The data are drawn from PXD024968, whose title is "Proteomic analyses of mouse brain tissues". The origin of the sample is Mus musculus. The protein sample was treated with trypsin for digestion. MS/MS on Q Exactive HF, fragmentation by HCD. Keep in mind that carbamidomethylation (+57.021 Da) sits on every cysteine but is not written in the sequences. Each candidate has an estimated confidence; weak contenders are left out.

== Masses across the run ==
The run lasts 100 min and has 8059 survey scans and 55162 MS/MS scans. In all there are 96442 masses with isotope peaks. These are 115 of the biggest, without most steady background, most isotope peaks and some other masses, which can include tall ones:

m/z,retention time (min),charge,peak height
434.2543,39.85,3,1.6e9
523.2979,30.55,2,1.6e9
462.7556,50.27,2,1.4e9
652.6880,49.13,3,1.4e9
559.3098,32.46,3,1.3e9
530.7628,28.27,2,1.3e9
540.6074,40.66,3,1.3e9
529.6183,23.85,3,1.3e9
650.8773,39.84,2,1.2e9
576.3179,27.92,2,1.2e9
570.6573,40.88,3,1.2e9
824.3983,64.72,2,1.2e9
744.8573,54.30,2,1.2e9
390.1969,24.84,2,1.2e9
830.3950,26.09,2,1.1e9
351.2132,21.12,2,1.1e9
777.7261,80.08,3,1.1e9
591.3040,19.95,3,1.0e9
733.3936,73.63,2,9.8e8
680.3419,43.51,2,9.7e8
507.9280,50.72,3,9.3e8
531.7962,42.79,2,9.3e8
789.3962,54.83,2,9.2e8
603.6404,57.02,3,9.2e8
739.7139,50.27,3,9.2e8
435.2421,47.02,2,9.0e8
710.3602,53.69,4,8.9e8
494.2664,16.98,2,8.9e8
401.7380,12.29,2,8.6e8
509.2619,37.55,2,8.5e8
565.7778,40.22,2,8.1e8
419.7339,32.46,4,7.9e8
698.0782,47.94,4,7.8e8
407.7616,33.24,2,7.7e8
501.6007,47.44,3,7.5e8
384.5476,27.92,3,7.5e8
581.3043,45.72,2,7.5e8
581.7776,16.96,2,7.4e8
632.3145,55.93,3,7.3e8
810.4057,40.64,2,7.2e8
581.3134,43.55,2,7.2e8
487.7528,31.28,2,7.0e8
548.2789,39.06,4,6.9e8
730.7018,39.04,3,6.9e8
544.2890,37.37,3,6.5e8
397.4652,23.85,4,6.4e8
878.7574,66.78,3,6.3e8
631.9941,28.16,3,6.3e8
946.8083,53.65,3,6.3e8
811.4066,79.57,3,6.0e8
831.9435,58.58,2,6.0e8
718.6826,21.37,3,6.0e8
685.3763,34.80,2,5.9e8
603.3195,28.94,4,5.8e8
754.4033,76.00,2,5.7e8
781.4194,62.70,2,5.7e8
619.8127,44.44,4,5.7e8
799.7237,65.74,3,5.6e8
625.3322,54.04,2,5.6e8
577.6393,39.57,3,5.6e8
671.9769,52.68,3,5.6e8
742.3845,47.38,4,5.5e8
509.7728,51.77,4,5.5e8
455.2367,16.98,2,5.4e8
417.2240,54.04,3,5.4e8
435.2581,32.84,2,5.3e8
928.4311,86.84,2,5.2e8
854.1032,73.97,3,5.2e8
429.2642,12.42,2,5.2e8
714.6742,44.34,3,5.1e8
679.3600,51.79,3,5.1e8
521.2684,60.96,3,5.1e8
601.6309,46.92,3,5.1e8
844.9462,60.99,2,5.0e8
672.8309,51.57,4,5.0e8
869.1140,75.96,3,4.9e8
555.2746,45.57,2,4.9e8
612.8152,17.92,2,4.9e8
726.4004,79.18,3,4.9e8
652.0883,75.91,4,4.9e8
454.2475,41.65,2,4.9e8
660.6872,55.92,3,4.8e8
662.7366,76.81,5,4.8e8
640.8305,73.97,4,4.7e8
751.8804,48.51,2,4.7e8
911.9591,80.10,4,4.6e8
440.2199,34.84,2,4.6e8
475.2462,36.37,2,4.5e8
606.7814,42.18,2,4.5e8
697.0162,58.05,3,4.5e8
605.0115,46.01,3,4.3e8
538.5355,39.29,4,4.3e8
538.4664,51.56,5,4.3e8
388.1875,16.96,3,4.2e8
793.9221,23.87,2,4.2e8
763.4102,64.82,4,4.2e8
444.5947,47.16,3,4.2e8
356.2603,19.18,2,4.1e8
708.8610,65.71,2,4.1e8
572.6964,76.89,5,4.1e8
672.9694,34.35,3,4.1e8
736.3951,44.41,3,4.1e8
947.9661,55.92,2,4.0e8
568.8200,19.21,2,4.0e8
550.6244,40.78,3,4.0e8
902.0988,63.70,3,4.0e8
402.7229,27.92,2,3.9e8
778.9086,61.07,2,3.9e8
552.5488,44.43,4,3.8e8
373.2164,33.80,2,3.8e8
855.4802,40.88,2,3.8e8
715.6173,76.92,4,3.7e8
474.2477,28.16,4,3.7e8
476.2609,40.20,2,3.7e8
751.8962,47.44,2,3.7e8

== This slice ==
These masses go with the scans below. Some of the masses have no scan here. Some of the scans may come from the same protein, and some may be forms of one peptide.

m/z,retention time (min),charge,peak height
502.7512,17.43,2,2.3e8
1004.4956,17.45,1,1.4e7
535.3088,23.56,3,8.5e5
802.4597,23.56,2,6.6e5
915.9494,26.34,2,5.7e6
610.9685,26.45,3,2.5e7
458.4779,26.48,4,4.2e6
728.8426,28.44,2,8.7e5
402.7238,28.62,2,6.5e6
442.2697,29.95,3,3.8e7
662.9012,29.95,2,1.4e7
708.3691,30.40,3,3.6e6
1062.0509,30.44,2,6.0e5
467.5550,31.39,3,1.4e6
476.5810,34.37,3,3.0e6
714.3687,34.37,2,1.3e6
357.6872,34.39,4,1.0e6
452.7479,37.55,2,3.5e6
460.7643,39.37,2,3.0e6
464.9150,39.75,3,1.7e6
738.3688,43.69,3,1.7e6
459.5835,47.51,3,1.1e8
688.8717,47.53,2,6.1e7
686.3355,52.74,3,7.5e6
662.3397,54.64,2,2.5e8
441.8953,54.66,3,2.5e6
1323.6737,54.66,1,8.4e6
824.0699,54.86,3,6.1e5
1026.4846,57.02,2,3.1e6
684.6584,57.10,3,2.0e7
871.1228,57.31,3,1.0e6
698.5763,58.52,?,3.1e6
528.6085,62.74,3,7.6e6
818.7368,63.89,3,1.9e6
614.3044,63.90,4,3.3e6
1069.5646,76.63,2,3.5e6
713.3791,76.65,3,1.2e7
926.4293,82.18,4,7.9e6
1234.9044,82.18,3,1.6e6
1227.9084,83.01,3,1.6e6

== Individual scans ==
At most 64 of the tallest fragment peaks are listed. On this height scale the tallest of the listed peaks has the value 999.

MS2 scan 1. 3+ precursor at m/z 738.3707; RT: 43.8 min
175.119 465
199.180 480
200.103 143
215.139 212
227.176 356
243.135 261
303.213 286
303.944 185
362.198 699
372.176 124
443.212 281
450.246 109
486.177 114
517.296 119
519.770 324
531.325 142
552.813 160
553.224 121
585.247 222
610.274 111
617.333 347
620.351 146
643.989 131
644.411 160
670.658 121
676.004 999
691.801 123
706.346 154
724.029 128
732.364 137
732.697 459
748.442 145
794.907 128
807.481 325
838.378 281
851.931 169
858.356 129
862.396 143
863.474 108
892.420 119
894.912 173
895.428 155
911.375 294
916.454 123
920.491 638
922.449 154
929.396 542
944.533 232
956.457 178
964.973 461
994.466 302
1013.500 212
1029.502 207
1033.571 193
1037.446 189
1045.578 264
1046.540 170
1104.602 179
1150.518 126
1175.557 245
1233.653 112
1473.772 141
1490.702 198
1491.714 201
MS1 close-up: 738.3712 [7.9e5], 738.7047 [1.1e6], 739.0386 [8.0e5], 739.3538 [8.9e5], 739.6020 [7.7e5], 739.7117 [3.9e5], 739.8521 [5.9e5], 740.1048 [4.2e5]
ID: RIGIFSENEEVTDRAYTGR
P(correct): 60%
From: Sarcoplasmic/endoplasmic reticulum calcium ATPase 1 (Atp2a1, Q8R429), if the peptide is right
Annotation: y1 (175.119); y6^2 (362.198); y9^2 (519.770); b9 (1046.540); b10 (1175.557); b13 (1490.702); y8-17 (922.449); b8-18^2 (450.246); b9-17 (1029.502); precursor-18^3 (732.364); precursor-17^3 (732.697); b13 M+1 (1491.714)
Apparently also in the isolation window: IEEALGDKAVFAGR (2+), giving b2 (243.135); b3 (372.176); b4 (443.212); y6 (620.351); y7 (748.442); y8 (863.474); y9 (920.491); y12 (1233.653)

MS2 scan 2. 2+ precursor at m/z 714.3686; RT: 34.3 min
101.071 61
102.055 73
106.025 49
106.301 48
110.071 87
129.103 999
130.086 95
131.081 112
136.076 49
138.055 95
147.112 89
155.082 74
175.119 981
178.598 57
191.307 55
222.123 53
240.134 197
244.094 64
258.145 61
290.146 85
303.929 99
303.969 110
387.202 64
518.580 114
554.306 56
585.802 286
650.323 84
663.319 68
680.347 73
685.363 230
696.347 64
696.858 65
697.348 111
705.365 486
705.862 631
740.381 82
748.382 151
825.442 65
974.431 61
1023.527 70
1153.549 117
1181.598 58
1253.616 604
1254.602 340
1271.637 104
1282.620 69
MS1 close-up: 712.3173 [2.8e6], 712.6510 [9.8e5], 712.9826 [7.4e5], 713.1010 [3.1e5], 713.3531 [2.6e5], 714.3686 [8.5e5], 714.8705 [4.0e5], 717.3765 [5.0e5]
ID: KEFTLEFSRDR
P(correct): 99%
From: Sarcoplasmic/endoplasmic reticulum calcium ATPase 1 (Atp2a1, Q8R429) (or a close relative)
Annotation: y1 (175.119); y2 (290.146); y5 (680.347); y8 (1023.527); y9^2 (585.802); y10^2 (650.323); b2 (258.145); b6 (748.382); b10 (1253.616); y5-17 (663.319); b2-18 (240.134); b3-18 (387.202); precursor-18^2 (705.365); imm. E (102.055); precursor-18^2 M+1 (705.862)

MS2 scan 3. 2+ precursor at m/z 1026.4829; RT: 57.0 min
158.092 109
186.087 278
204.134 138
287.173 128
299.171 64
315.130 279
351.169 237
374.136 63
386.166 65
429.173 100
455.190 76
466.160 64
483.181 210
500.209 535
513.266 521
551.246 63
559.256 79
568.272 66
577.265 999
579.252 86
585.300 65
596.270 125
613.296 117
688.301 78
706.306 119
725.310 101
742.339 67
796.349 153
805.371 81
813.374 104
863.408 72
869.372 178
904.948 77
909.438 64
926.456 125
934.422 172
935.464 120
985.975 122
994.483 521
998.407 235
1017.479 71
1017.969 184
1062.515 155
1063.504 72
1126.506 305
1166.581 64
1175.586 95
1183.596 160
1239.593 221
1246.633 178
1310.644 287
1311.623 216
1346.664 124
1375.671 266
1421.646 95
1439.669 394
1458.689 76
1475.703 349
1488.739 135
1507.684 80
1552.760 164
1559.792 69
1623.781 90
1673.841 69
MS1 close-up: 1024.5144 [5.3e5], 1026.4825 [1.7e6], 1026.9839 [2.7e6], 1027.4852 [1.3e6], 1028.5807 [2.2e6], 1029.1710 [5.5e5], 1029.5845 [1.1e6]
ID: NAENAIEALKEYEPEM(ox)GK
P(correct): 99%
From: Sarcoplasmic/endoplasmic reticulum calcium ATPase 1 (Atp2a1, Q8R429) (or a close relative)
Annotation: y2 (204.134); y3 (351.169); y5 (577.265); y6 (706.306); y7 (869.372); y8 (998.407); y9 (1126.506); y10 (1239.593); y11 (1310.644); y12 (1439.669); y13 (1552.760); y14 (1623.781); b2 (186.087); b3 (315.130); b4 (429.173); b5 (500.209); b6 (613.296); b7 (742.339); b8 (813.374); b9 (926.456); b11 (1183.596); b12 (1346.664); b13 (1475.703); y3-64 (287.173); y5-64 (513.266); y5-18 (559.256); y6-18 (688.301); y7-64 (805.371); y8-64 (934.422); y9-64 (1062.515); y11-64 (1246.633); y12-64 (1375.671); y12-18 (1421.646); y14-64 (1559.792); y15-64 (1673.841); b5-17 (483.181); b6-17 (596.270); b7-17 (725.310); b8-17 (796.349); b9-17 (909.438); b11-17 (1166.581); b13-17 (1458.689); a2 (158.092); a6 (585.300); precursor-64^2 (994.483); precursor-18^2 (1017.479); precursor-17^2 (1017.969); int NAI (299.171); int PEM(ox) (374.136); int AENA (386.166)

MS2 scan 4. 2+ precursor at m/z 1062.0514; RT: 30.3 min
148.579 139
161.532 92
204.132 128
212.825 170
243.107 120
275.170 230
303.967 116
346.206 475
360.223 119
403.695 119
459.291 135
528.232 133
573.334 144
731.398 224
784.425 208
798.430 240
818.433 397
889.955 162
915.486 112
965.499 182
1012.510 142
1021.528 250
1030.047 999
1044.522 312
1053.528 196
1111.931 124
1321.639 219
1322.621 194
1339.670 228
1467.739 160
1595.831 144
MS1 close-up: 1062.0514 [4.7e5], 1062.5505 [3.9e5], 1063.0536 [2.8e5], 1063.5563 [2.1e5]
ID: AVNQDKKNM(ox)LFSGTNIAAGK
P(correct): 99%
From: Sarcoplasmic/endoplasmic reticulum calcium ATPase 1 (Atp2a1, Q8R429) (or a close relative)
Annotation: y2 (204.132); y3 (275.170); y4 (346.206); y5 (459.291); y6 (573.334); y8 (731.398); y9 (818.433); y10 (965.499); y13 (1339.670); y14 (1467.739); y15 (1595.831); y15^2 (798.430); b5 (528.232); b7 (784.425); y13-18 (1321.639); y13-17 (1322.621); precursor-64^2 (1030.047); precursor-17^2 (1053.528); int NQ (243.107)

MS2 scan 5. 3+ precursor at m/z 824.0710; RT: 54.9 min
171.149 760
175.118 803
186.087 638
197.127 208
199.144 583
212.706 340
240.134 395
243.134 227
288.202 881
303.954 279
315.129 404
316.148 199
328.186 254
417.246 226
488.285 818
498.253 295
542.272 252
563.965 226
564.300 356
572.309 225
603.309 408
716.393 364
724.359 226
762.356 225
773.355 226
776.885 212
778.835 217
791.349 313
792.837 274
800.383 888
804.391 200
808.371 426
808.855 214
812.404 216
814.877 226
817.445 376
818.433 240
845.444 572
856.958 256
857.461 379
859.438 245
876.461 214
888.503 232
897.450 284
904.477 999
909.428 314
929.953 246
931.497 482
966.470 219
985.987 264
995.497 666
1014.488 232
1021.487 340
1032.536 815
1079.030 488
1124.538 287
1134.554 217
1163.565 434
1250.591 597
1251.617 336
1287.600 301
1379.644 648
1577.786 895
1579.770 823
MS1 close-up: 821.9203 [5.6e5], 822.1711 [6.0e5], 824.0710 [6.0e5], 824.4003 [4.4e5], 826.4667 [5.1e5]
Compared with scan 3, this peptide measures about 418.24 Da heavier. Shared peaks include scan 3's b2 and b3. Shifted by that mass: that scan's y5 to 995.497 (y8 here), y6 to 1124.538 (y9 here), y7 to 1287.600 (y10 here).
ID: NAENAIEALKEYEPEM(ox)GKVYR
P(correct): 90%
From: Sarcoplasmic/endoplasmic reticulum calcium ATPase 1 (Atp2a1, Q8R429) (or a close relative)
Annotation: y1 (175.118); y8 (995.497); y8^2 (498.253); y9 (1124.538); y10 (1287.600); y16^2 (985.987); b2 (186.087); b3 (315.129); y8-64 (931.497); b9-17 (909.428)

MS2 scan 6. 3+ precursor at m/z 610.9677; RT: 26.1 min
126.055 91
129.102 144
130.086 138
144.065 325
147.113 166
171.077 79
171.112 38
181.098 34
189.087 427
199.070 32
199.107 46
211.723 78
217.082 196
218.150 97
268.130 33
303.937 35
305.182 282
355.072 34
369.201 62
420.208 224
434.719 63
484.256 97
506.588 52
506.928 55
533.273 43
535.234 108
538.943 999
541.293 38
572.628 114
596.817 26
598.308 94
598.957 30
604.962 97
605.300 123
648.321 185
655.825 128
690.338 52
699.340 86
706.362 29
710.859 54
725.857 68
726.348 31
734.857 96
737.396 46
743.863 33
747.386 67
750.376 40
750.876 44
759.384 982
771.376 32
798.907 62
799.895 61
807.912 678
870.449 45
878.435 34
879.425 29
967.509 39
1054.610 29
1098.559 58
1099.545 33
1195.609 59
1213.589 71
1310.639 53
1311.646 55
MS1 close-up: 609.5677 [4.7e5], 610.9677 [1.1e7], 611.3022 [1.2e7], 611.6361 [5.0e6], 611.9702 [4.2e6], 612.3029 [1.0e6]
ID: DTPPKREEMVLDDSAK
P(correct): 99%
From: Sarcoplasmic/endoplasmic reticulum calcium ATPase 1 (Atp2a1, Q8R429)
Annotation: y1 (147.113); y2 (218.150); y3 (305.182); y4 (420.208); y5 (535.234); y6 (648.321); y7 (747.386); y8 (878.435); y12^2 (710.859); y13^2 (759.384); y13^3 (506.588); y14^2 (807.912); y14^3 (538.943); y15^3 (572.628); b2 (217.082); y1-18 (129.102); y1-17 (130.086); y13-18^2 (750.376); y13-17^2 (750.876); y14-18^2 (798.907); b2-18 (199.070); a2 (189.087); precursor-18^3 (604.962); int TP-28 (171.112); int TP-18 (181.098); int TP (199.107); int PPKREE (737.396); int PKREEM (771.376); precursor-18^3 M+1 (605.300)

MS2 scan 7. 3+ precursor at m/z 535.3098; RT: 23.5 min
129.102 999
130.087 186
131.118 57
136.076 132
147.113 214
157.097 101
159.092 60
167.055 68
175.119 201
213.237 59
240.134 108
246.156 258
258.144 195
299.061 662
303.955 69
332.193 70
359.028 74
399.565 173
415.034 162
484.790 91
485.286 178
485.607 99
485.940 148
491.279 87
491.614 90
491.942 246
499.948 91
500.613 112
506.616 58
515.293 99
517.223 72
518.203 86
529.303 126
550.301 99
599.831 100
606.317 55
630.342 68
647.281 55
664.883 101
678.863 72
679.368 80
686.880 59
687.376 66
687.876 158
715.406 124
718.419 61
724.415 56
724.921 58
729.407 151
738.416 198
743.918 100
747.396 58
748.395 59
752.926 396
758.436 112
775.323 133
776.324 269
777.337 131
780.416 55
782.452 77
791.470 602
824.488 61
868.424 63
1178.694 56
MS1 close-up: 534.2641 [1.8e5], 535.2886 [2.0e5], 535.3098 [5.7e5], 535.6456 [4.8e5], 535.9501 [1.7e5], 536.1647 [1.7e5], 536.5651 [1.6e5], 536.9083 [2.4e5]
ID: VGTTRVPLTGPVKEK with a sodium ion in place of a proton (+21.982 Da) (unlocalised)
P(correct): 90%
From: Sarcoplasmic/endoplasmic reticulum calcium ATPase 1 (Atp2a1, Q8R429)
Annotation: y1 (147.113); y6 (679.368); y7 (780.416); y13^2 (724.415); y14^2 (752.926); b2 (157.097); b3 (258.144); b5 (515.293); b12 (1178.694); b14^2 (729.407); y1-17 (130.087); y12-18^2 (664.883); y13-18^2 (715.406); y14-18^2 (743.918); b3-18 (240.134); a2 (129.102); precursor-18^3 (529.303); y13^2 M+1 (724.921)

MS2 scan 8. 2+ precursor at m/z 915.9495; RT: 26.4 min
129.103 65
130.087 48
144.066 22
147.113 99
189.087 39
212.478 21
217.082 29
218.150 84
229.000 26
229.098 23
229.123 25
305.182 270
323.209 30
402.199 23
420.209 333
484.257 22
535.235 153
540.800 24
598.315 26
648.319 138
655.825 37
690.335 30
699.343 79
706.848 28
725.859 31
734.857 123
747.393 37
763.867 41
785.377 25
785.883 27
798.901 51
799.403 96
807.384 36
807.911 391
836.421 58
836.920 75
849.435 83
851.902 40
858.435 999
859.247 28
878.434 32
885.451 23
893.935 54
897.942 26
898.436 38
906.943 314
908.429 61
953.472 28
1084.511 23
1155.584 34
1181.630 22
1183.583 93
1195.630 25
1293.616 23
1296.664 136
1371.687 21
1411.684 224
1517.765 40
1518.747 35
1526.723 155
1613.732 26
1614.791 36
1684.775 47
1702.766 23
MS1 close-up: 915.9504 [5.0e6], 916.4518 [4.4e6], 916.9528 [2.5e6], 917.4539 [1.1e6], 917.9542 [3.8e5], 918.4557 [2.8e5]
Same neutral mass as scan 6, in a different charge state and at about the same time. Shared peaks include scan 6's y2, y3, y4, y5, y6, y7, y8 and y14^2.
ID: DTPPKREEMVLDDSAK
P(correct): 99%
From: Sarcoplasmic/endoplasmic reticulum calcium ATPase 1 (Atp2a1, Q8R429)
Annotation: y1 (147.113); y2 (218.150); y3 (305.182); y4 (420.209); y5 (535.235); y6 (648.319); y7 (747.393); y8 (878.434); y13 (1517.765); y14^2 (807.911); y15^2 (858.435); b2 (217.082); b8 (953.472); b9 (1084.511); b10 (1183.583); b11 (1296.664); b12 (1411.684); b13 (1526.723); b13^2 (763.867); b14 (1613.732); b14^2 (807.384); b15 (1684.775); y1-18 (129.103); y1-17 (130.087); y4-18 (402.199); y14-18^2 (798.901); y14-17^2 (799.403); y15-18^2 (849.435); a2 (189.087); a10 (1155.584); precursor-18^2 (906.943); int PPK (323.209)

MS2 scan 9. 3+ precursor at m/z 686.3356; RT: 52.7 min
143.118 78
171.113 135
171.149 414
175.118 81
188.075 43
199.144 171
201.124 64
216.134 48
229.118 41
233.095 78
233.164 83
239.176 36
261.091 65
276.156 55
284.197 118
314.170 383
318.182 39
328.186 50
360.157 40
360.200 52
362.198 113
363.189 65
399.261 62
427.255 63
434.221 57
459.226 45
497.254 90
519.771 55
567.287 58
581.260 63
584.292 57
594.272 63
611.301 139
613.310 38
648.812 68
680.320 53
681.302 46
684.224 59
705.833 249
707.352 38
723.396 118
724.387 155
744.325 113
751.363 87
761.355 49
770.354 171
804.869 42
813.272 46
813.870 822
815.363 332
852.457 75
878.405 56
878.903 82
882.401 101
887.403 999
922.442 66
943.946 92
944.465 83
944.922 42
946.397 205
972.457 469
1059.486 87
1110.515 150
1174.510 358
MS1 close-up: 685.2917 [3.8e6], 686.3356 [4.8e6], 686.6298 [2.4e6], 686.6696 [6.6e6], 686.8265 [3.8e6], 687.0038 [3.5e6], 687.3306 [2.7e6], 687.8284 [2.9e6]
ID: IGIFSENEEVTDRAYTGR
P(correct): 99%
From: Sarcoplasmic/endoplasmic reticulum calcium ATPase 1 (Atp2a1, Q8R429)
Annotation: y1 (175.118); y5 (567.287); y6^2 (362.198); y9^2 (519.771); y10^2 (584.292); y11^2 (648.812); y12^2 (705.833); y13^2 (770.354); y14^2 (813.870); y15^2 (887.403); y16^2 (943.946); y17^2 (972.457); b2 (171.113); b3 (284.197); y8-17 (922.442); y13-18^2 (761.355); y14-18^2 (804.869); y15-18^2 (878.405); a2 (143.118); int VT (201.124); int EV (229.118); int GIF (318.182); y15-18^2 M+1 (878.903)
Apparently also in the isolation window: VVDLMAYM(ox)ASKE (2+), giving b2 (199.144); y2 (276.156); b3 (314.170); y3 (363.189); b4 (427.255); y4 (434.221); y5 (581.260); y6 (744.325); y7 (815.363); y8 (946.397); y9 (1059.486); y10 (1174.510)

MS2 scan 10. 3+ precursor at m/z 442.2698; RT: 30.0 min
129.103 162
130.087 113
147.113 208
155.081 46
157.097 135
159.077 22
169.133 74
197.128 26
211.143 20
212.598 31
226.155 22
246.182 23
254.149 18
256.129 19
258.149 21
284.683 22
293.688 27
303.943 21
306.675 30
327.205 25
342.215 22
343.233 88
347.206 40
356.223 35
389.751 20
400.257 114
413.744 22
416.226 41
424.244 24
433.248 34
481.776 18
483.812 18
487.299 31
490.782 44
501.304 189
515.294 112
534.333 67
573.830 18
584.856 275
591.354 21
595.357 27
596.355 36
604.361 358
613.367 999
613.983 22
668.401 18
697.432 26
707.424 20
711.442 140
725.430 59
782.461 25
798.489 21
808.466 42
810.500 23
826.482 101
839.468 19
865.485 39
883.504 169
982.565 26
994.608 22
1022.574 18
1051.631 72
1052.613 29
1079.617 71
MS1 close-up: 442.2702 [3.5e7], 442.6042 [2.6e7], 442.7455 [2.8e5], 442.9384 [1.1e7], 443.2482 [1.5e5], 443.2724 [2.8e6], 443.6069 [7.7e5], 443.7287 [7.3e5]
Relative to scan 7, this peptide measures about 279.12 Da lighter. The peaks in common include scan 7's b2, b3, b5 and y1. Shifted by that mass, divided by the ion's charge: scan 7's y6 to 400.257 (y4 here), y7 to 501.304 (y5 here), y13^2 to 584.856 (y11^2 here), y14^2 to 613.367 (y12^2 here).
ID: VGTTRVPLTGPVK
P(correct): 99%
From: Sarcoplasmic/endoplasmic reticulum calcium ATPase 1 (Atp2a1, Q8R429)
Annotation: y1 (147.113); y2 (246.182); y3 (343.233); y4 (400.257); y5 (501.304); y7 (711.442); y7^2 (356.223); y8 (810.500); y9^2 (483.812); y10^2 (534.333); y11^2 (584.856); y12^2 (613.367); b2 (157.097); b3 (258.149); b5 (515.294); b10 (982.565); b11 (1079.617); y1-17 (130.087); y12-18^2 (604.361); b6-18 (596.355); b7-18^2 (347.206); a2 (129.103); a5 (487.299); a11 (1051.631); int GP (155.081); int GT (159.077); int VP-28 (169.133); int VP (197.128); int PL (211.143); int GPV (254.149); int TGP (256.129); int GTTR (416.226)

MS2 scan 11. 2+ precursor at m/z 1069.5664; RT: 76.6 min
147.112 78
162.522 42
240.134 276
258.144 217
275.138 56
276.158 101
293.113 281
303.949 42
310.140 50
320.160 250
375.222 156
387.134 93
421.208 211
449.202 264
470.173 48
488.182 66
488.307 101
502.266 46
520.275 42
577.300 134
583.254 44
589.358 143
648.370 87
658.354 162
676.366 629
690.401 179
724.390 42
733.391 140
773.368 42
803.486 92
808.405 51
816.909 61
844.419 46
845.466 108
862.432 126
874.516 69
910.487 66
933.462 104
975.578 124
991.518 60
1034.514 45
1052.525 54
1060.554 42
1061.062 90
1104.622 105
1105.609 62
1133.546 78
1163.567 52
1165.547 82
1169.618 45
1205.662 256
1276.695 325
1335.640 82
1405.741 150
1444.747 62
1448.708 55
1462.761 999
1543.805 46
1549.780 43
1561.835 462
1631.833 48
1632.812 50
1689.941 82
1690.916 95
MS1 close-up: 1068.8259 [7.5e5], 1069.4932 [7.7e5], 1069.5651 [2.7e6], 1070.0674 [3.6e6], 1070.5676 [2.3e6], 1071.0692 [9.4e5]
ID: GVYEKVGEATETALTTLVEK
P(correct): 99%
From: Sarcoplasmic/endoplasmic reticulum calcium ATPase 1 (Atp2a1, Q8R429)
Annotation: y1 (147.112); y2 (276.158); y3 (375.222); y4 (488.307); y5 (589.358); y6 (690.401); y7 (803.486); y8 (874.516); y9 (975.578); y10 (1104.622); y11 (1205.662); y12 (1276.695); y13 (1405.741); y14 (1462.761); y15 (1561.835); y16 (1689.941); y16^2 (845.466); y18^2 (991.518); b3 (320.160); b4 (449.202); b5 (577.300); b6 (676.366); b7 (733.391); b8 (862.432); b9 (933.462); b10 (1034.514); b11 (1163.567); b13 (1335.640); b14 (1448.708); b15 (1549.780); y2-18 (258.144); y14-18 (1444.747); y15-18 (1543.805); b6-18 (658.354); b8-18 (844.419); b16-18 (1632.812); b16-18^2 (816.909); a4 (421.208); a6 (648.370); precursor-18^2 (1060.554); precursor-17^2 (1061.062); int YE (293.113); int VYEK (520.275)

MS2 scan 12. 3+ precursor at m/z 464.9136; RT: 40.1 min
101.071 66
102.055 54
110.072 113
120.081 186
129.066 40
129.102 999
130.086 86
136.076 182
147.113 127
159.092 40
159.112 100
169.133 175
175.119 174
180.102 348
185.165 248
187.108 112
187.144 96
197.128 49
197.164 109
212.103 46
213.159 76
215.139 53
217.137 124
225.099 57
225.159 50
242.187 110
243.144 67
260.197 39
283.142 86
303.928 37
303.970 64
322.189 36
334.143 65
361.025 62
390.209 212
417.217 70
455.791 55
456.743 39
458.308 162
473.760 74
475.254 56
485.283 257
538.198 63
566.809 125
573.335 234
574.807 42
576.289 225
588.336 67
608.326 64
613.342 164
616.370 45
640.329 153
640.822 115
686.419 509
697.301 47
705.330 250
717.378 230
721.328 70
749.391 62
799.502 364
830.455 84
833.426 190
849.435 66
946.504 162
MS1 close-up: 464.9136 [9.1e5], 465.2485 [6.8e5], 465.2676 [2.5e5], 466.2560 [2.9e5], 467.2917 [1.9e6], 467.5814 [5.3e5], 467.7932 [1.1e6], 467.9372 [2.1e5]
ID: IM(ox)SVIKEWGTGR
P(correct): 99%
From: Sarcoplasmic/endoplasmic reticulum calcium ATPase 1 (Atp2a1, Q8R429)
Annotation: y1 (175.119); y4 (390.209); y5 (576.289); y6 (705.330); y7 (833.426); y7^2 (417.217); y8 (946.504); y8^2 (473.760); y10^2 (566.809); y11^2 (640.329); y11-64^2 (608.326); b2-64 (197.128); imm. E (102.055); imm. W (159.092)

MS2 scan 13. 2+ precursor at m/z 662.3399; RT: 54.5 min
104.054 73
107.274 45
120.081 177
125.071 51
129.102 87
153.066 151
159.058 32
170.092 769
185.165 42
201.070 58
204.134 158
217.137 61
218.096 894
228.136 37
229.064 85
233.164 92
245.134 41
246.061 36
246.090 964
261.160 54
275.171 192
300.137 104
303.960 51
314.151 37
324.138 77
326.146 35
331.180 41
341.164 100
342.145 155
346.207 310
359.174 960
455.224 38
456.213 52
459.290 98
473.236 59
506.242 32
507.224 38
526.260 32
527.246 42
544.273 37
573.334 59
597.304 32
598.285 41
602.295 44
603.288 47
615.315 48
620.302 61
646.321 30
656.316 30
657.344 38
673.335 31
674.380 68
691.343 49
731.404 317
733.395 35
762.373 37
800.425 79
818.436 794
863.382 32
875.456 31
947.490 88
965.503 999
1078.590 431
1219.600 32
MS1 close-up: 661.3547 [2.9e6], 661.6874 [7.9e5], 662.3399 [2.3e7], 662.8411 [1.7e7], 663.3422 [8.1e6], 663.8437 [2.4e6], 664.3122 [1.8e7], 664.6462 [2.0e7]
Against scan 4, this peptide measures about 799.42 Da lighter. Recurring here: that scan's y2, y3, y4, y5, y6, y8, y9 and y10.
ID: NMLFSGTNIAAGK
P(correct): 99%
From: Sarcoplasmic/endoplasmic reticulum calcium ATPase 1 (Atp2a1, Q8R429) (or a close relative)
Annotation: y2 (204.134); y3 (275.171); y4 (346.207); y5 (459.290); y6 (573.334); y7 (674.380); y8 (731.404); y9 (818.436); y10 (965.503); y11 (1078.590); b2 (246.090); b3 (359.174); b4 (506.242); y1-18 (129.102); y9-18 (800.425); y10-18 (947.490); b2-17 (229.064); b3-18 (341.164); b3-17 (342.145); a2 (218.096); a3 (331.180); int ML-28 (217.137); int LF-28 (233.164); int ML (245.134); int LF (261.160); imm. M (104.054); imm. F (120.081)

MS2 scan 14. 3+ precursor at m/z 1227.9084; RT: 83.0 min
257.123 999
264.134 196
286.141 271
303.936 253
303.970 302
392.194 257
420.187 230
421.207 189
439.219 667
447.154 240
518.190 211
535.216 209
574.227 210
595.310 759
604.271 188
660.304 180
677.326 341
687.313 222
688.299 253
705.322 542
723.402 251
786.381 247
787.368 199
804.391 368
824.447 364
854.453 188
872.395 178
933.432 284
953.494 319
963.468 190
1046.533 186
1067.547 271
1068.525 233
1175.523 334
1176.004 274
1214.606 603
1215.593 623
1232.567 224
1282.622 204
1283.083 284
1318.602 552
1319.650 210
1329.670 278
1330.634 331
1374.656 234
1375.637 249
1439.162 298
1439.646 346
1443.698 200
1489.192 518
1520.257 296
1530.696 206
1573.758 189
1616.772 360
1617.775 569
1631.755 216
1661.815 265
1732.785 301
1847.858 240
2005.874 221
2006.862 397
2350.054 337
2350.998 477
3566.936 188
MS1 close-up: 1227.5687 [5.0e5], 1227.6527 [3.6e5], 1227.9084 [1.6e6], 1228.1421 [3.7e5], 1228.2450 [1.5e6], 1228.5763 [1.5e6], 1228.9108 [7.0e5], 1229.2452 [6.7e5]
ID: AGQYDGLVELATICALCNDSSLDFN(deam)ETKGVYEK
P(correct): 95%
From: Sarcoplasmic/endoplasmic reticulum calcium ATPase 1 (Atp2a1, Q8R429)
Annotation: y3 (439.219); y5 (595.310); y6 (723.402); y7 (824.447); y8 (953.494); y9 (1068.525); y10 (1215.593); y11 (1330.634); y12 (1443.698); y14 (1617.775); y15 (1732.785); y17 (2006.862); y20 (2350.998); y20^2 (1176.004); y21^2 (1232.567); y22^2 (1283.083); y23^2 (1318.602); y25^2 (1439.646); y26^2 (1489.192); y29^2 (1631.755); b3 (257.123); b4 (420.187); b5 (535.216); b7 (705.322); b8 (804.391); b9 (933.432); b10 (1046.533); y3-18 (421.207); b5-17 (518.190); b6-18 (574.227); b7-18 (687.313); b7-17 (688.299); b8-18 (786.381); b8-17 (787.368); a4 (392.194); a7 (677.326); int DGL (286.141)

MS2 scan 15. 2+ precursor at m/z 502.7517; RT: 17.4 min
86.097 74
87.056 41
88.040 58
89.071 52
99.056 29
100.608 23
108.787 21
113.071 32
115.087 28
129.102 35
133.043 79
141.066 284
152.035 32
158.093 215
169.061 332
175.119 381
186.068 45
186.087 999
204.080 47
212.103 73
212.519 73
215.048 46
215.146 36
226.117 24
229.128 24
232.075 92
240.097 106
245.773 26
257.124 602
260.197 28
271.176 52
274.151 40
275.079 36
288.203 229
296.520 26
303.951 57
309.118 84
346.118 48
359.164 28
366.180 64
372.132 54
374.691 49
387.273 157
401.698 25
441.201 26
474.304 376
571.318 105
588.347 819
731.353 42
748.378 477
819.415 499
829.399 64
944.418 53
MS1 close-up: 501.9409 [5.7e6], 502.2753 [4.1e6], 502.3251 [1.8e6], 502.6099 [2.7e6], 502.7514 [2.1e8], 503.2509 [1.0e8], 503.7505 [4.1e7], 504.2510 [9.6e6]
ID: ANACNSVIR
P(correct): 99%
From: Sarcoplasmic/endoplasmic reticulum calcium ATPase 1 (Atp2a1, Q8R429)
Annotation: y1 (175.119); y2 (288.203); y3 (387.273); y4 (474.304); y5 (588.347); y6 (748.378); y6^2 (374.691); y7 (819.415); b2 (186.087); b3 (257.124); y2-17 (271.176); y5-17 (571.318); y6-17 (731.353); y6-17^2 (366.180); y7-17^2 (401.698); b2-17 (169.061); b3-17 (240.097); a2 (158.093); a3 (229.128); int AC-28 (204.080); int AC (232.075); int CN (275.079); int NAC (346.118); imm. L/I (86.097); imm. N (87.056); imm. C(cam) (133.043)

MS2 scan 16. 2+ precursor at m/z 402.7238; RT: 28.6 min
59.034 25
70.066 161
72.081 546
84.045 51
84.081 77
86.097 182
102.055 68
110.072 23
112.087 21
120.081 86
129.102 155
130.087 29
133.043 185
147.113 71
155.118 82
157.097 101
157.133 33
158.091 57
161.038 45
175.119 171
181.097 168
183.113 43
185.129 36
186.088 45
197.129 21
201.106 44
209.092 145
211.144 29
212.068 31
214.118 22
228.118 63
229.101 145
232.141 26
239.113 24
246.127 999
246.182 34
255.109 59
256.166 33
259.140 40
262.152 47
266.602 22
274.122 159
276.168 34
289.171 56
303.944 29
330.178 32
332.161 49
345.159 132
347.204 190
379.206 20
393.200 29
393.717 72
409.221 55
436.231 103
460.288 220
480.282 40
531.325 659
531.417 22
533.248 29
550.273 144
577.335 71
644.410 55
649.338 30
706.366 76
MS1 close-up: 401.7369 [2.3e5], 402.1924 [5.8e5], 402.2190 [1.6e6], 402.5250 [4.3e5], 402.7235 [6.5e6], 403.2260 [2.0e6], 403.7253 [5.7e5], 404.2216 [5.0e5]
ID: CLALATR
P(correct): 99%
From: Sarcoplasmic/endoplasmic reticulum calcium ATPase 1 (Atp2a1, Q8R429) (or a close relative)
Annotation: y1 (175.119); y2 (276.168); y3 (347.204); y4 (460.288); y5 (531.325); y6 (644.410); b2 (274.122); b3 (345.159); y1-17 (158.091); y2-17 (259.140); y3-17 (330.178); a1 (133.043); a2 (246.127); precursor-18^2 (393.717); int LA-28 (157.133); int LA (185.129); int ALA (256.166); imm. L/I (86.097); imm. R-17 (112.087)

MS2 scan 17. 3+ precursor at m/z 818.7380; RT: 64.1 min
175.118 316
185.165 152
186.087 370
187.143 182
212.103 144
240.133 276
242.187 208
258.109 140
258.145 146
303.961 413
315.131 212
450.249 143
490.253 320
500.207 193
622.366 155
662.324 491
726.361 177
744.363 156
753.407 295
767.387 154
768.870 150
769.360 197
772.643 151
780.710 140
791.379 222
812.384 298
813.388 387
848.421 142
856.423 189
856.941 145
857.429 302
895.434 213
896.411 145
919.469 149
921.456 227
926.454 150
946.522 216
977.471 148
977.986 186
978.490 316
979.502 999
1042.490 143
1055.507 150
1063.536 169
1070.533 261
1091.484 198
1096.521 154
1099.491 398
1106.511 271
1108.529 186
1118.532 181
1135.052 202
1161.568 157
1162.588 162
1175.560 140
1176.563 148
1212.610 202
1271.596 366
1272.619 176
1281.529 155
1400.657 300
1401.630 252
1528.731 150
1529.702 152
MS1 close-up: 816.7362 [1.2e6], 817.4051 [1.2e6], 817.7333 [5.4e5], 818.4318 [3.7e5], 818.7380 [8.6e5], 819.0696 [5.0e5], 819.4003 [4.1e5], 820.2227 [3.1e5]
Against scan 5, this peptide measures about 16.00 Da lighter. Shared peaks include scan 5's b2, b3 and y1. Moved by the same mass, divided by the ion's charge: scan 5's y8 to 979.502, y8^2 to 490.253, y9 to 1108.529, y10 to 1271.596, y16^2 to 977.986.
ID: NAENAIEALKEYEPEMGKVYR
P(correct): 99%
From: Sarcoplasmic/endoplasmic reticulum calcium ATPase 1 (Atp2a1, Q8R429) (or a close relative)
Annotation: y1 (175.118); y5 (622.366); y6 (753.407); y8 (979.502); y8^2 (490.253); y9 (1108.529); y10 (1271.596); y11 (1400.657); y12 (1528.731); y14^2 (856.941); y15^2 (921.456); y16^2 (977.986); y18^2 (1070.533); y19^2 (1135.052); b2 (186.087); b3 (315.131); b5 (500.207); b8 (813.388); b9 (926.454); y14-17^2 (848.421); y20-18^2 (1161.568); y16^2 M+1 (978.490)

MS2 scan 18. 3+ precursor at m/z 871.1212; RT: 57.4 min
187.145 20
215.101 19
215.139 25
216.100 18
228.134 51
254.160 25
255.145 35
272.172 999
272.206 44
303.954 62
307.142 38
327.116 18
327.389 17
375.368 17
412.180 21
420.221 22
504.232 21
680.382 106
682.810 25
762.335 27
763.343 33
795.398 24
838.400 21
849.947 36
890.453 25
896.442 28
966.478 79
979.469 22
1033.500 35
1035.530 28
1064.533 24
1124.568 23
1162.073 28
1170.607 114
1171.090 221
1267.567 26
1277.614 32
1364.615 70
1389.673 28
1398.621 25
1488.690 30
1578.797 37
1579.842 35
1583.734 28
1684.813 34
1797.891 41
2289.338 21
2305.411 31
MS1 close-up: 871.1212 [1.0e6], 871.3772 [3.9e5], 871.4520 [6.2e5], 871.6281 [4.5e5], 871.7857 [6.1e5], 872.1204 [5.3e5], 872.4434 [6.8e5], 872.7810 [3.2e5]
ID: VDQSILTGESVSVIKHTDPVPDPR with a sodium ion in place of a proton (+21.982 Da) (unlocalised)
P(correct): 40%
From: Sarcoplasmic/endoplasmic reticulum calcium ATPase 1 (Atp2a1, Q8R429) (or a close relative), if the peptide is right
Annotation: y2 (272.172); y6 (680.382); y7 (795.398); y8 (896.442); y9 (1033.500); y16 (1797.891); b2 (215.101); b15 (1578.797); b18^2 (966.478); b20^2 (1064.533); b22^2 (1170.607); y2-18 (254.160); y2-17 (255.145); y16-18^2 (890.453); b4-18 (412.180); b16-17^2 (849.947); b22-17^2 (1162.073); int LT-28 (187.145); int LT (215.139)

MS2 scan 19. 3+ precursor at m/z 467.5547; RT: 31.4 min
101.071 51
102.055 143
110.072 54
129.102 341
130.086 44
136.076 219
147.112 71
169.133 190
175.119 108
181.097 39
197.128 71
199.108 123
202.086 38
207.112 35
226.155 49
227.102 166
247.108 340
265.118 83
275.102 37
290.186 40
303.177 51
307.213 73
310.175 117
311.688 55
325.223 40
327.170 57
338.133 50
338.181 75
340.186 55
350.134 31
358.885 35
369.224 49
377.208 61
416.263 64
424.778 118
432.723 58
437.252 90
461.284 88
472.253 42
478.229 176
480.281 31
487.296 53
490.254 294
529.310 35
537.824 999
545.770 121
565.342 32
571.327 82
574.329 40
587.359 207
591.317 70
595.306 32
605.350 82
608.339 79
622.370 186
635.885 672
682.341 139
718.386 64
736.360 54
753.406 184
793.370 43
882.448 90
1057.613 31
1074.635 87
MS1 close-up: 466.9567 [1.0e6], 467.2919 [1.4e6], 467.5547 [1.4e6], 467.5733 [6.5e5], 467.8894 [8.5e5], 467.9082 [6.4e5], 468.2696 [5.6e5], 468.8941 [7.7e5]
Compared with scan 17, this peptide measures about 1053.55 Da lighter. Shared peaks include that scan's y1, y5, y6 and y8^2.
ID: EYEPEMGKVYR
P(correct): 99%
From: Sarcoplasmic/endoplasmic reticulum calcium ATPase 1 (Atp2a1, Q8R429) (or a close relative)
Annotation: y1 (175.119); y2 (338.181); y3 (437.252); y4 (565.342); y5 (622.370); y5^2 (311.688); y6 (753.406); y6^2 (377.208); y7 (882.448); y8^2 (490.254); y8^3 (327.170); y5-17 (605.350); y5-17^2 (303.177); y7-18^2 (432.723); y9-18^2 (545.770); b2-18 (275.102); a1 (102.055); a2 (265.118); imm. Y (136.076)

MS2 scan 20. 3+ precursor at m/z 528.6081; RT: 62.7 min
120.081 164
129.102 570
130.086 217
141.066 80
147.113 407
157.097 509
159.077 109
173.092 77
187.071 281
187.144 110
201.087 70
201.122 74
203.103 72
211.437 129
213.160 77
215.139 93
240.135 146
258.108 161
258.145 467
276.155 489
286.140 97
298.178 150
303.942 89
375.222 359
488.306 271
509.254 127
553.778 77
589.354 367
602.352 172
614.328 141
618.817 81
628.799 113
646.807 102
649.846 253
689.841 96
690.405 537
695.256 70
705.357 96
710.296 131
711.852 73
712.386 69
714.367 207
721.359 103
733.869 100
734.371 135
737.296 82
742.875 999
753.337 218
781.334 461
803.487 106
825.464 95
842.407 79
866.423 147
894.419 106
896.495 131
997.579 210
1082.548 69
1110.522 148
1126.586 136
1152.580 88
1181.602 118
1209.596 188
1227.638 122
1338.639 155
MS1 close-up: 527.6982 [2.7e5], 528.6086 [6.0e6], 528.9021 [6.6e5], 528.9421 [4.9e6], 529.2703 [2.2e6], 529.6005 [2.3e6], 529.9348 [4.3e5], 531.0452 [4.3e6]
Compared with scan 11, the neutral mass is about 554.32 Da lighter. Shared peaks include scan 11's y1, y2, y3, y4, y5, y6 and y7. Shifted by that mass, divided by the ion's charge: scan 11's b13 to 781.334 (b8 here), y18^2 to 714.367 (y13^2 here).
ID: VGEATETALTTLVEK with a sodium ion in place of a proton (+21.982 Da) (unlocalised)
P(correct): 90%
From: Sarcoplasmic/endoplasmic reticulum calcium ATPase 1 (Atp2a1, Q8R429)
Annotation: y1 (147.113); y2 (276.155); y3 (375.222); y4 (488.306); y5 (589.354); y6 (690.405); y7 (803.487); y10 (1126.586); y11 (1227.638); y11^2 (614.328); y12^2 (649.846); y13^2 (714.367); y14^2 (742.875); b2 (157.097); b3 (286.140); b7 (710.296); b8 (781.334); b9 (894.419); b12 (1209.596); y1-17 (130.086); y13-18^2 (705.357); y14-18^2 (733.869); y14-17^2 (734.371); a2 (129.102); a3 (258.145); a8 (753.337); a9 (866.423); a12 (1181.602); int GE-28 (159.077); int AT (173.092); int GE (187.071); int LT-28 (187.144); int EA (201.087); int TT (203.103); int LV (213.160); int LT (215.139); int GEA (258.108)

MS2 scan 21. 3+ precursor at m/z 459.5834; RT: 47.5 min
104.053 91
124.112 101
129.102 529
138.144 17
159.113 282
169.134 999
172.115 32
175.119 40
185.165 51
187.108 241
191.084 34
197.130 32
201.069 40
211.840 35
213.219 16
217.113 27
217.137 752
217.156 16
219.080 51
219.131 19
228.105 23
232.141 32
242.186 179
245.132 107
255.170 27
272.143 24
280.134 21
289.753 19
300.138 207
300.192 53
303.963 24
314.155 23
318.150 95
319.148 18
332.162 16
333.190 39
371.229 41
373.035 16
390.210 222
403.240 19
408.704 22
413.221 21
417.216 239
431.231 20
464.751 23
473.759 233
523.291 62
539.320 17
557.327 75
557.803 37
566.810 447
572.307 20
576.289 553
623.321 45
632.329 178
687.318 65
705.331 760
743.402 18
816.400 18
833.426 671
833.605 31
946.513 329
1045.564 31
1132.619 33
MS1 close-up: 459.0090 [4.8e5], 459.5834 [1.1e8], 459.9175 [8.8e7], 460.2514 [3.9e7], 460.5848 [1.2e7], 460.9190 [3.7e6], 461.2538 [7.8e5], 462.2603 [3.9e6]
Against scan 12, this peptide measures about 15.99 Da lighter. The peaks in common include that scan's y4, y5, y6, y7, y7^2, y8, y8^2 and y10^2. Shifted by that mass, divided by the ion's charge: that scan's y11^2 to 632.329.
ID: IMSVIKEWGTGR
P(correct): 99%
From: Sarcoplasmic/endoplasmic reticulum calcium ATPase 1 (Atp2a1, Q8R429)
Annotation: y1 (175.119); y2 (232.141); y3 (333.190); y4 (390.210); y5 (576.289); y6 (705.331); y7 (833.426); y7^2 (417.216); y8 (946.513); y8^2 (473.759); y9 (1045.564); y9^2 (523.291); y10 (1132.619); y10^2 (566.810); y11^2 (632.329); b2 (245.132); b3 (332.162); b4 (431.231); y5-17^2 (280.134); y6-18 (687.318); y7-17 (816.400); y7-17^2 (408.704); y8-18^2 (464.751); y10-18^2 (557.803); y11-18^2 (623.321); b3-18 (314.155); b4-18 (413.221); a2 (217.137); a4 (403.240); int SV-28 (159.113); int SV (187.108); int MS-28 (191.084); int MS-18 (201.069); int MS (219.080); int IK (242.186); int MSV-18 (300.138); int SVI (300.192); int MSV (318.150); int IKE (371.229); imm. M (104.053)

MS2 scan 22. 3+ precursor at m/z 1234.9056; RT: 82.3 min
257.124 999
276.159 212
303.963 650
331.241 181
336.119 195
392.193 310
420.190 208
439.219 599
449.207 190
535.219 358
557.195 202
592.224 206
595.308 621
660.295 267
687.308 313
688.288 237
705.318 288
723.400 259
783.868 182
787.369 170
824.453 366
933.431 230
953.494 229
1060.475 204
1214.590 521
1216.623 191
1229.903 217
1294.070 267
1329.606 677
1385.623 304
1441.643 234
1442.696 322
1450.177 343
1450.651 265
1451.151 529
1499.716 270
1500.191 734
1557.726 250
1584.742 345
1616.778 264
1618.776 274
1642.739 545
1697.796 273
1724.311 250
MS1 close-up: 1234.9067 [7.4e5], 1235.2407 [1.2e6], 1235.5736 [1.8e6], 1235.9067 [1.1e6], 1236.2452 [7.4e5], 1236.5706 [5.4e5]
Relative to scan 14, this peptide measures about 20.99 Da heavier. The peaks in common include that scan's b5, b7, b9, y3, y5, y6, y7 and y8. Moved by the same mass, divided by the ion's charge: scan 14's y26^2 to 1499.716.
ID: AGQYDGLVELATICALCNDSSLDFNETKGVYEK plus a sodium ion in place of a proton (+21.982 Da), site not determined
P(correct): 90%
From: Sarcoplasmic/endoplasmic reticulum calcium ATPase 1 (Atp2a1, Q8R429)
Annotation: y2 (276.159); y3 (439.219); y5 (595.308); y6 (723.400); y7 (824.453); y8 (953.494); y10 (1214.590); y11 (1329.606); y12 (1442.696); y14 (1616.778); y24^2 (1385.623); y25^2 (1450.177); y26^2 (1499.716); y28^2 (1584.742); b3 (257.124); b4 (420.190); b5 (535.219); b7 (705.318); b9 (933.431); y25-17^2 (1441.643); b7-18 (687.308); b7-17 (688.288); b8-17 (787.369); a4 (392.193); int YDG (336.119)

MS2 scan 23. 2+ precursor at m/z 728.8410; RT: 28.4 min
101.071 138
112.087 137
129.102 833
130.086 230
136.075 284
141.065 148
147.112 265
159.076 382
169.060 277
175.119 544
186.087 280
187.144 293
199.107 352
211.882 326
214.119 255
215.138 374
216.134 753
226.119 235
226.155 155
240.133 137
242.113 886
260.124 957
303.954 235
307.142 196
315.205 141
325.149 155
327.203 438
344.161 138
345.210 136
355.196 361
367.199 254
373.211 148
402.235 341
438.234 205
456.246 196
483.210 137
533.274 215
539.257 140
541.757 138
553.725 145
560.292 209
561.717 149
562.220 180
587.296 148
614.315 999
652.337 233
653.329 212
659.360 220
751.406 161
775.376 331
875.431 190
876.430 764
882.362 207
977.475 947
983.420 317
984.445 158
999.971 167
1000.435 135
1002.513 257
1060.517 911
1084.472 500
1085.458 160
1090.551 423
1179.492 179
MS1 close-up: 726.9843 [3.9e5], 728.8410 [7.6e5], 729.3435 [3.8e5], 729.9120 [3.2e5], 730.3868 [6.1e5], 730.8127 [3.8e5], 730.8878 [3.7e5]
ID: TGTLTTNQM(ox)SVCK
P(correct): 99%
From: Sarcoplasmic/endoplasmic reticulum calcium ATPase 1 (Atp2a1, Q8R429)
Annotation: y1 (147.112); y2 (307.142); y8 (983.420); y9 (1084.472); b2 (159.076); b3 (260.124); b4 (373.211); y1-18 (129.102); y1-17 (130.086); y8-18^2 (483.210); b2-18 (141.065); b3-18 (242.113); b4-18 (355.196); b5-18 (456.246); a4 (345.210); imm. Q (101.071)

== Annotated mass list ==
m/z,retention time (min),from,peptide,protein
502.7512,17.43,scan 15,ANACNSVIR,Atp2a1
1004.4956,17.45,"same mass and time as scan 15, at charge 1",ANACNSVIR,Atp2a1
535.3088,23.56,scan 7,VGTTRVPLTGPVKEK with a sodium ion in place of a proton (+21.982 Da) (unlocalised),Atp2a1
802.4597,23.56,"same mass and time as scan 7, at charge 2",VGTTRVPLTGPVKEK + a sodium ion in place of a proton (+21.982 Da) (site open),Atp2a1
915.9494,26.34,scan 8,DTPPKREEMVLDDSAK,Atp2a1
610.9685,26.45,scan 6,DTPPKREEMVLDDSAK,Atp2a1
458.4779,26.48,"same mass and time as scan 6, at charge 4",DTPPKREEMVLDDSAK,Atp2a1
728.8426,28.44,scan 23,TGTLTTNQM(ox)SVCK,Atp2a1
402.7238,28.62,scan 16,CLALATR,Atp2a1 (or a close relative)
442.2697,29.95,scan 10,VGTTRVPLTGPVK,Atp2a1
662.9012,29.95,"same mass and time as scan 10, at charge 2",VGTTRVPLTGPVK,Atp2a1
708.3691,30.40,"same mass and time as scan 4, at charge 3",AVNQDKKNM(ox)LFSGTNIAAGK,Atp2a1 (or a close relative)
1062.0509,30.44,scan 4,AVNQDKKNM(ox)LFSGTNIAAGK,Atp2a1 (or a close relative)
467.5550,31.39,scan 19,EYEPEMGKVYR,Atp2a1 (or a close relative)
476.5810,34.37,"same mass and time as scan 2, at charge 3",KEFTLEFSRDR,Atp2a1 (or a close relative)
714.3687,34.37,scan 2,KEFTLEFSRDR,Atp2a1 (or a close relative)
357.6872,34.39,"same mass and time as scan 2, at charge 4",KEFTLEFSRDR,Atp2a1 (or a close relative)
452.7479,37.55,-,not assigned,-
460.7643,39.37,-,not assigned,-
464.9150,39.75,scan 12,IM(ox)SVIKEWGTGR,Atp2a1
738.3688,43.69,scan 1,RIGIFSENEEVTDRAYTGR (uncertain),"Atp2a1, if the peptide is right"
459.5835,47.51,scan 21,IMSVIKEWGTGR,Atp2a1
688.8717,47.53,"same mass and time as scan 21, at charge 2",IMSVIKEWGTGR,Atp2a1
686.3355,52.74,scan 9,IGIFSENEEVTDRAYTGR,Atp2a1
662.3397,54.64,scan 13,NMLFSGTNIAAGK,Atp2a1 (or a close relative)
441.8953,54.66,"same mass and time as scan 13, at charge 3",NMLFSGTNIAAGK,Atp2a1 (or a close relative)
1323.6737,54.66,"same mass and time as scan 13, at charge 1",NMLFSGTNIAAGK,Atp2a1 (or a close relative)
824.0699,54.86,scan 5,NAENAIEALKEYEPEM(ox)GKVYR,Atp2a1 (or a close relative)
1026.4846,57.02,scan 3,NAENAIEALKEYEPEM(ox)GK,Atp2a1 (or a close relative)
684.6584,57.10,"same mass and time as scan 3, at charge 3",NAENAIEALKEYEPEM(ox)GK,Atp2a1 (or a close relative)
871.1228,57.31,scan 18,VDQSILTGESVSVIKHTDPVPDPR with a sodium ion in place of a proton (+21.982 Da) (unlocalised) (only a guess),"Atp2a1 (or a close relative), if the peptide is right"
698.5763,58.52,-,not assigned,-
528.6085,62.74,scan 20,"VGEATETALTTLVEK and a sodium ion in place of a proton (+21.982 Da), position not fixed by the fragments",Atp2a1
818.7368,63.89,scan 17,NAENAIEALKEYEPEMGKVYR,Atp2a1 (or a close relative)
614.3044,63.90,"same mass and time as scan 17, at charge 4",NAENAIEALKEYEPEMGKVYR,Atp2a1 (or a close relative)
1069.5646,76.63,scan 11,GVYEKVGEATETALTTLVEK,Atp2a1
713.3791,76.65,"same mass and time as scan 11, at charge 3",GVYEKVGEATETALTTLVEK,Atp2a1
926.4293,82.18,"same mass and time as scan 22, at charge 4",AGQYDGLVELATICALCNDSSLDFNETKGVYEK + a sodium ion in place of a proton (+21.982 Da) (site open),Atp2a1
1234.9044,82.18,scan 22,AGQYDGLVELATICALCNDSSLDFNETKGVYEK with a sodium ion in place of a proton (+21.982 Da); the site is not settled,Atp2a1
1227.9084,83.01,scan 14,AGQYDGLVELATICALCNDSSLDFN(deam)ETKGVYEK,Atp2a1

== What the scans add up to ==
- Scans 2, 3, 4, 5, 6, 7, 8, 9, 10, 11, 12, 13, 14, 15, 16, 17, 19, 20, 21, 22 and 23: 17 peptides of Sarcoplasmic/endoplasmic reticulum calcium ATPase 1 (Atp2a1, Q8R429). These scans cover residues 111-131, 199-218, 353-365, 404-451, 468-476, 481-491, 530-556, 561-583 and 639-656 of its 994 residues. 7 of the peptides could also come from a close relative. Scans 1 and 18 may belong here too.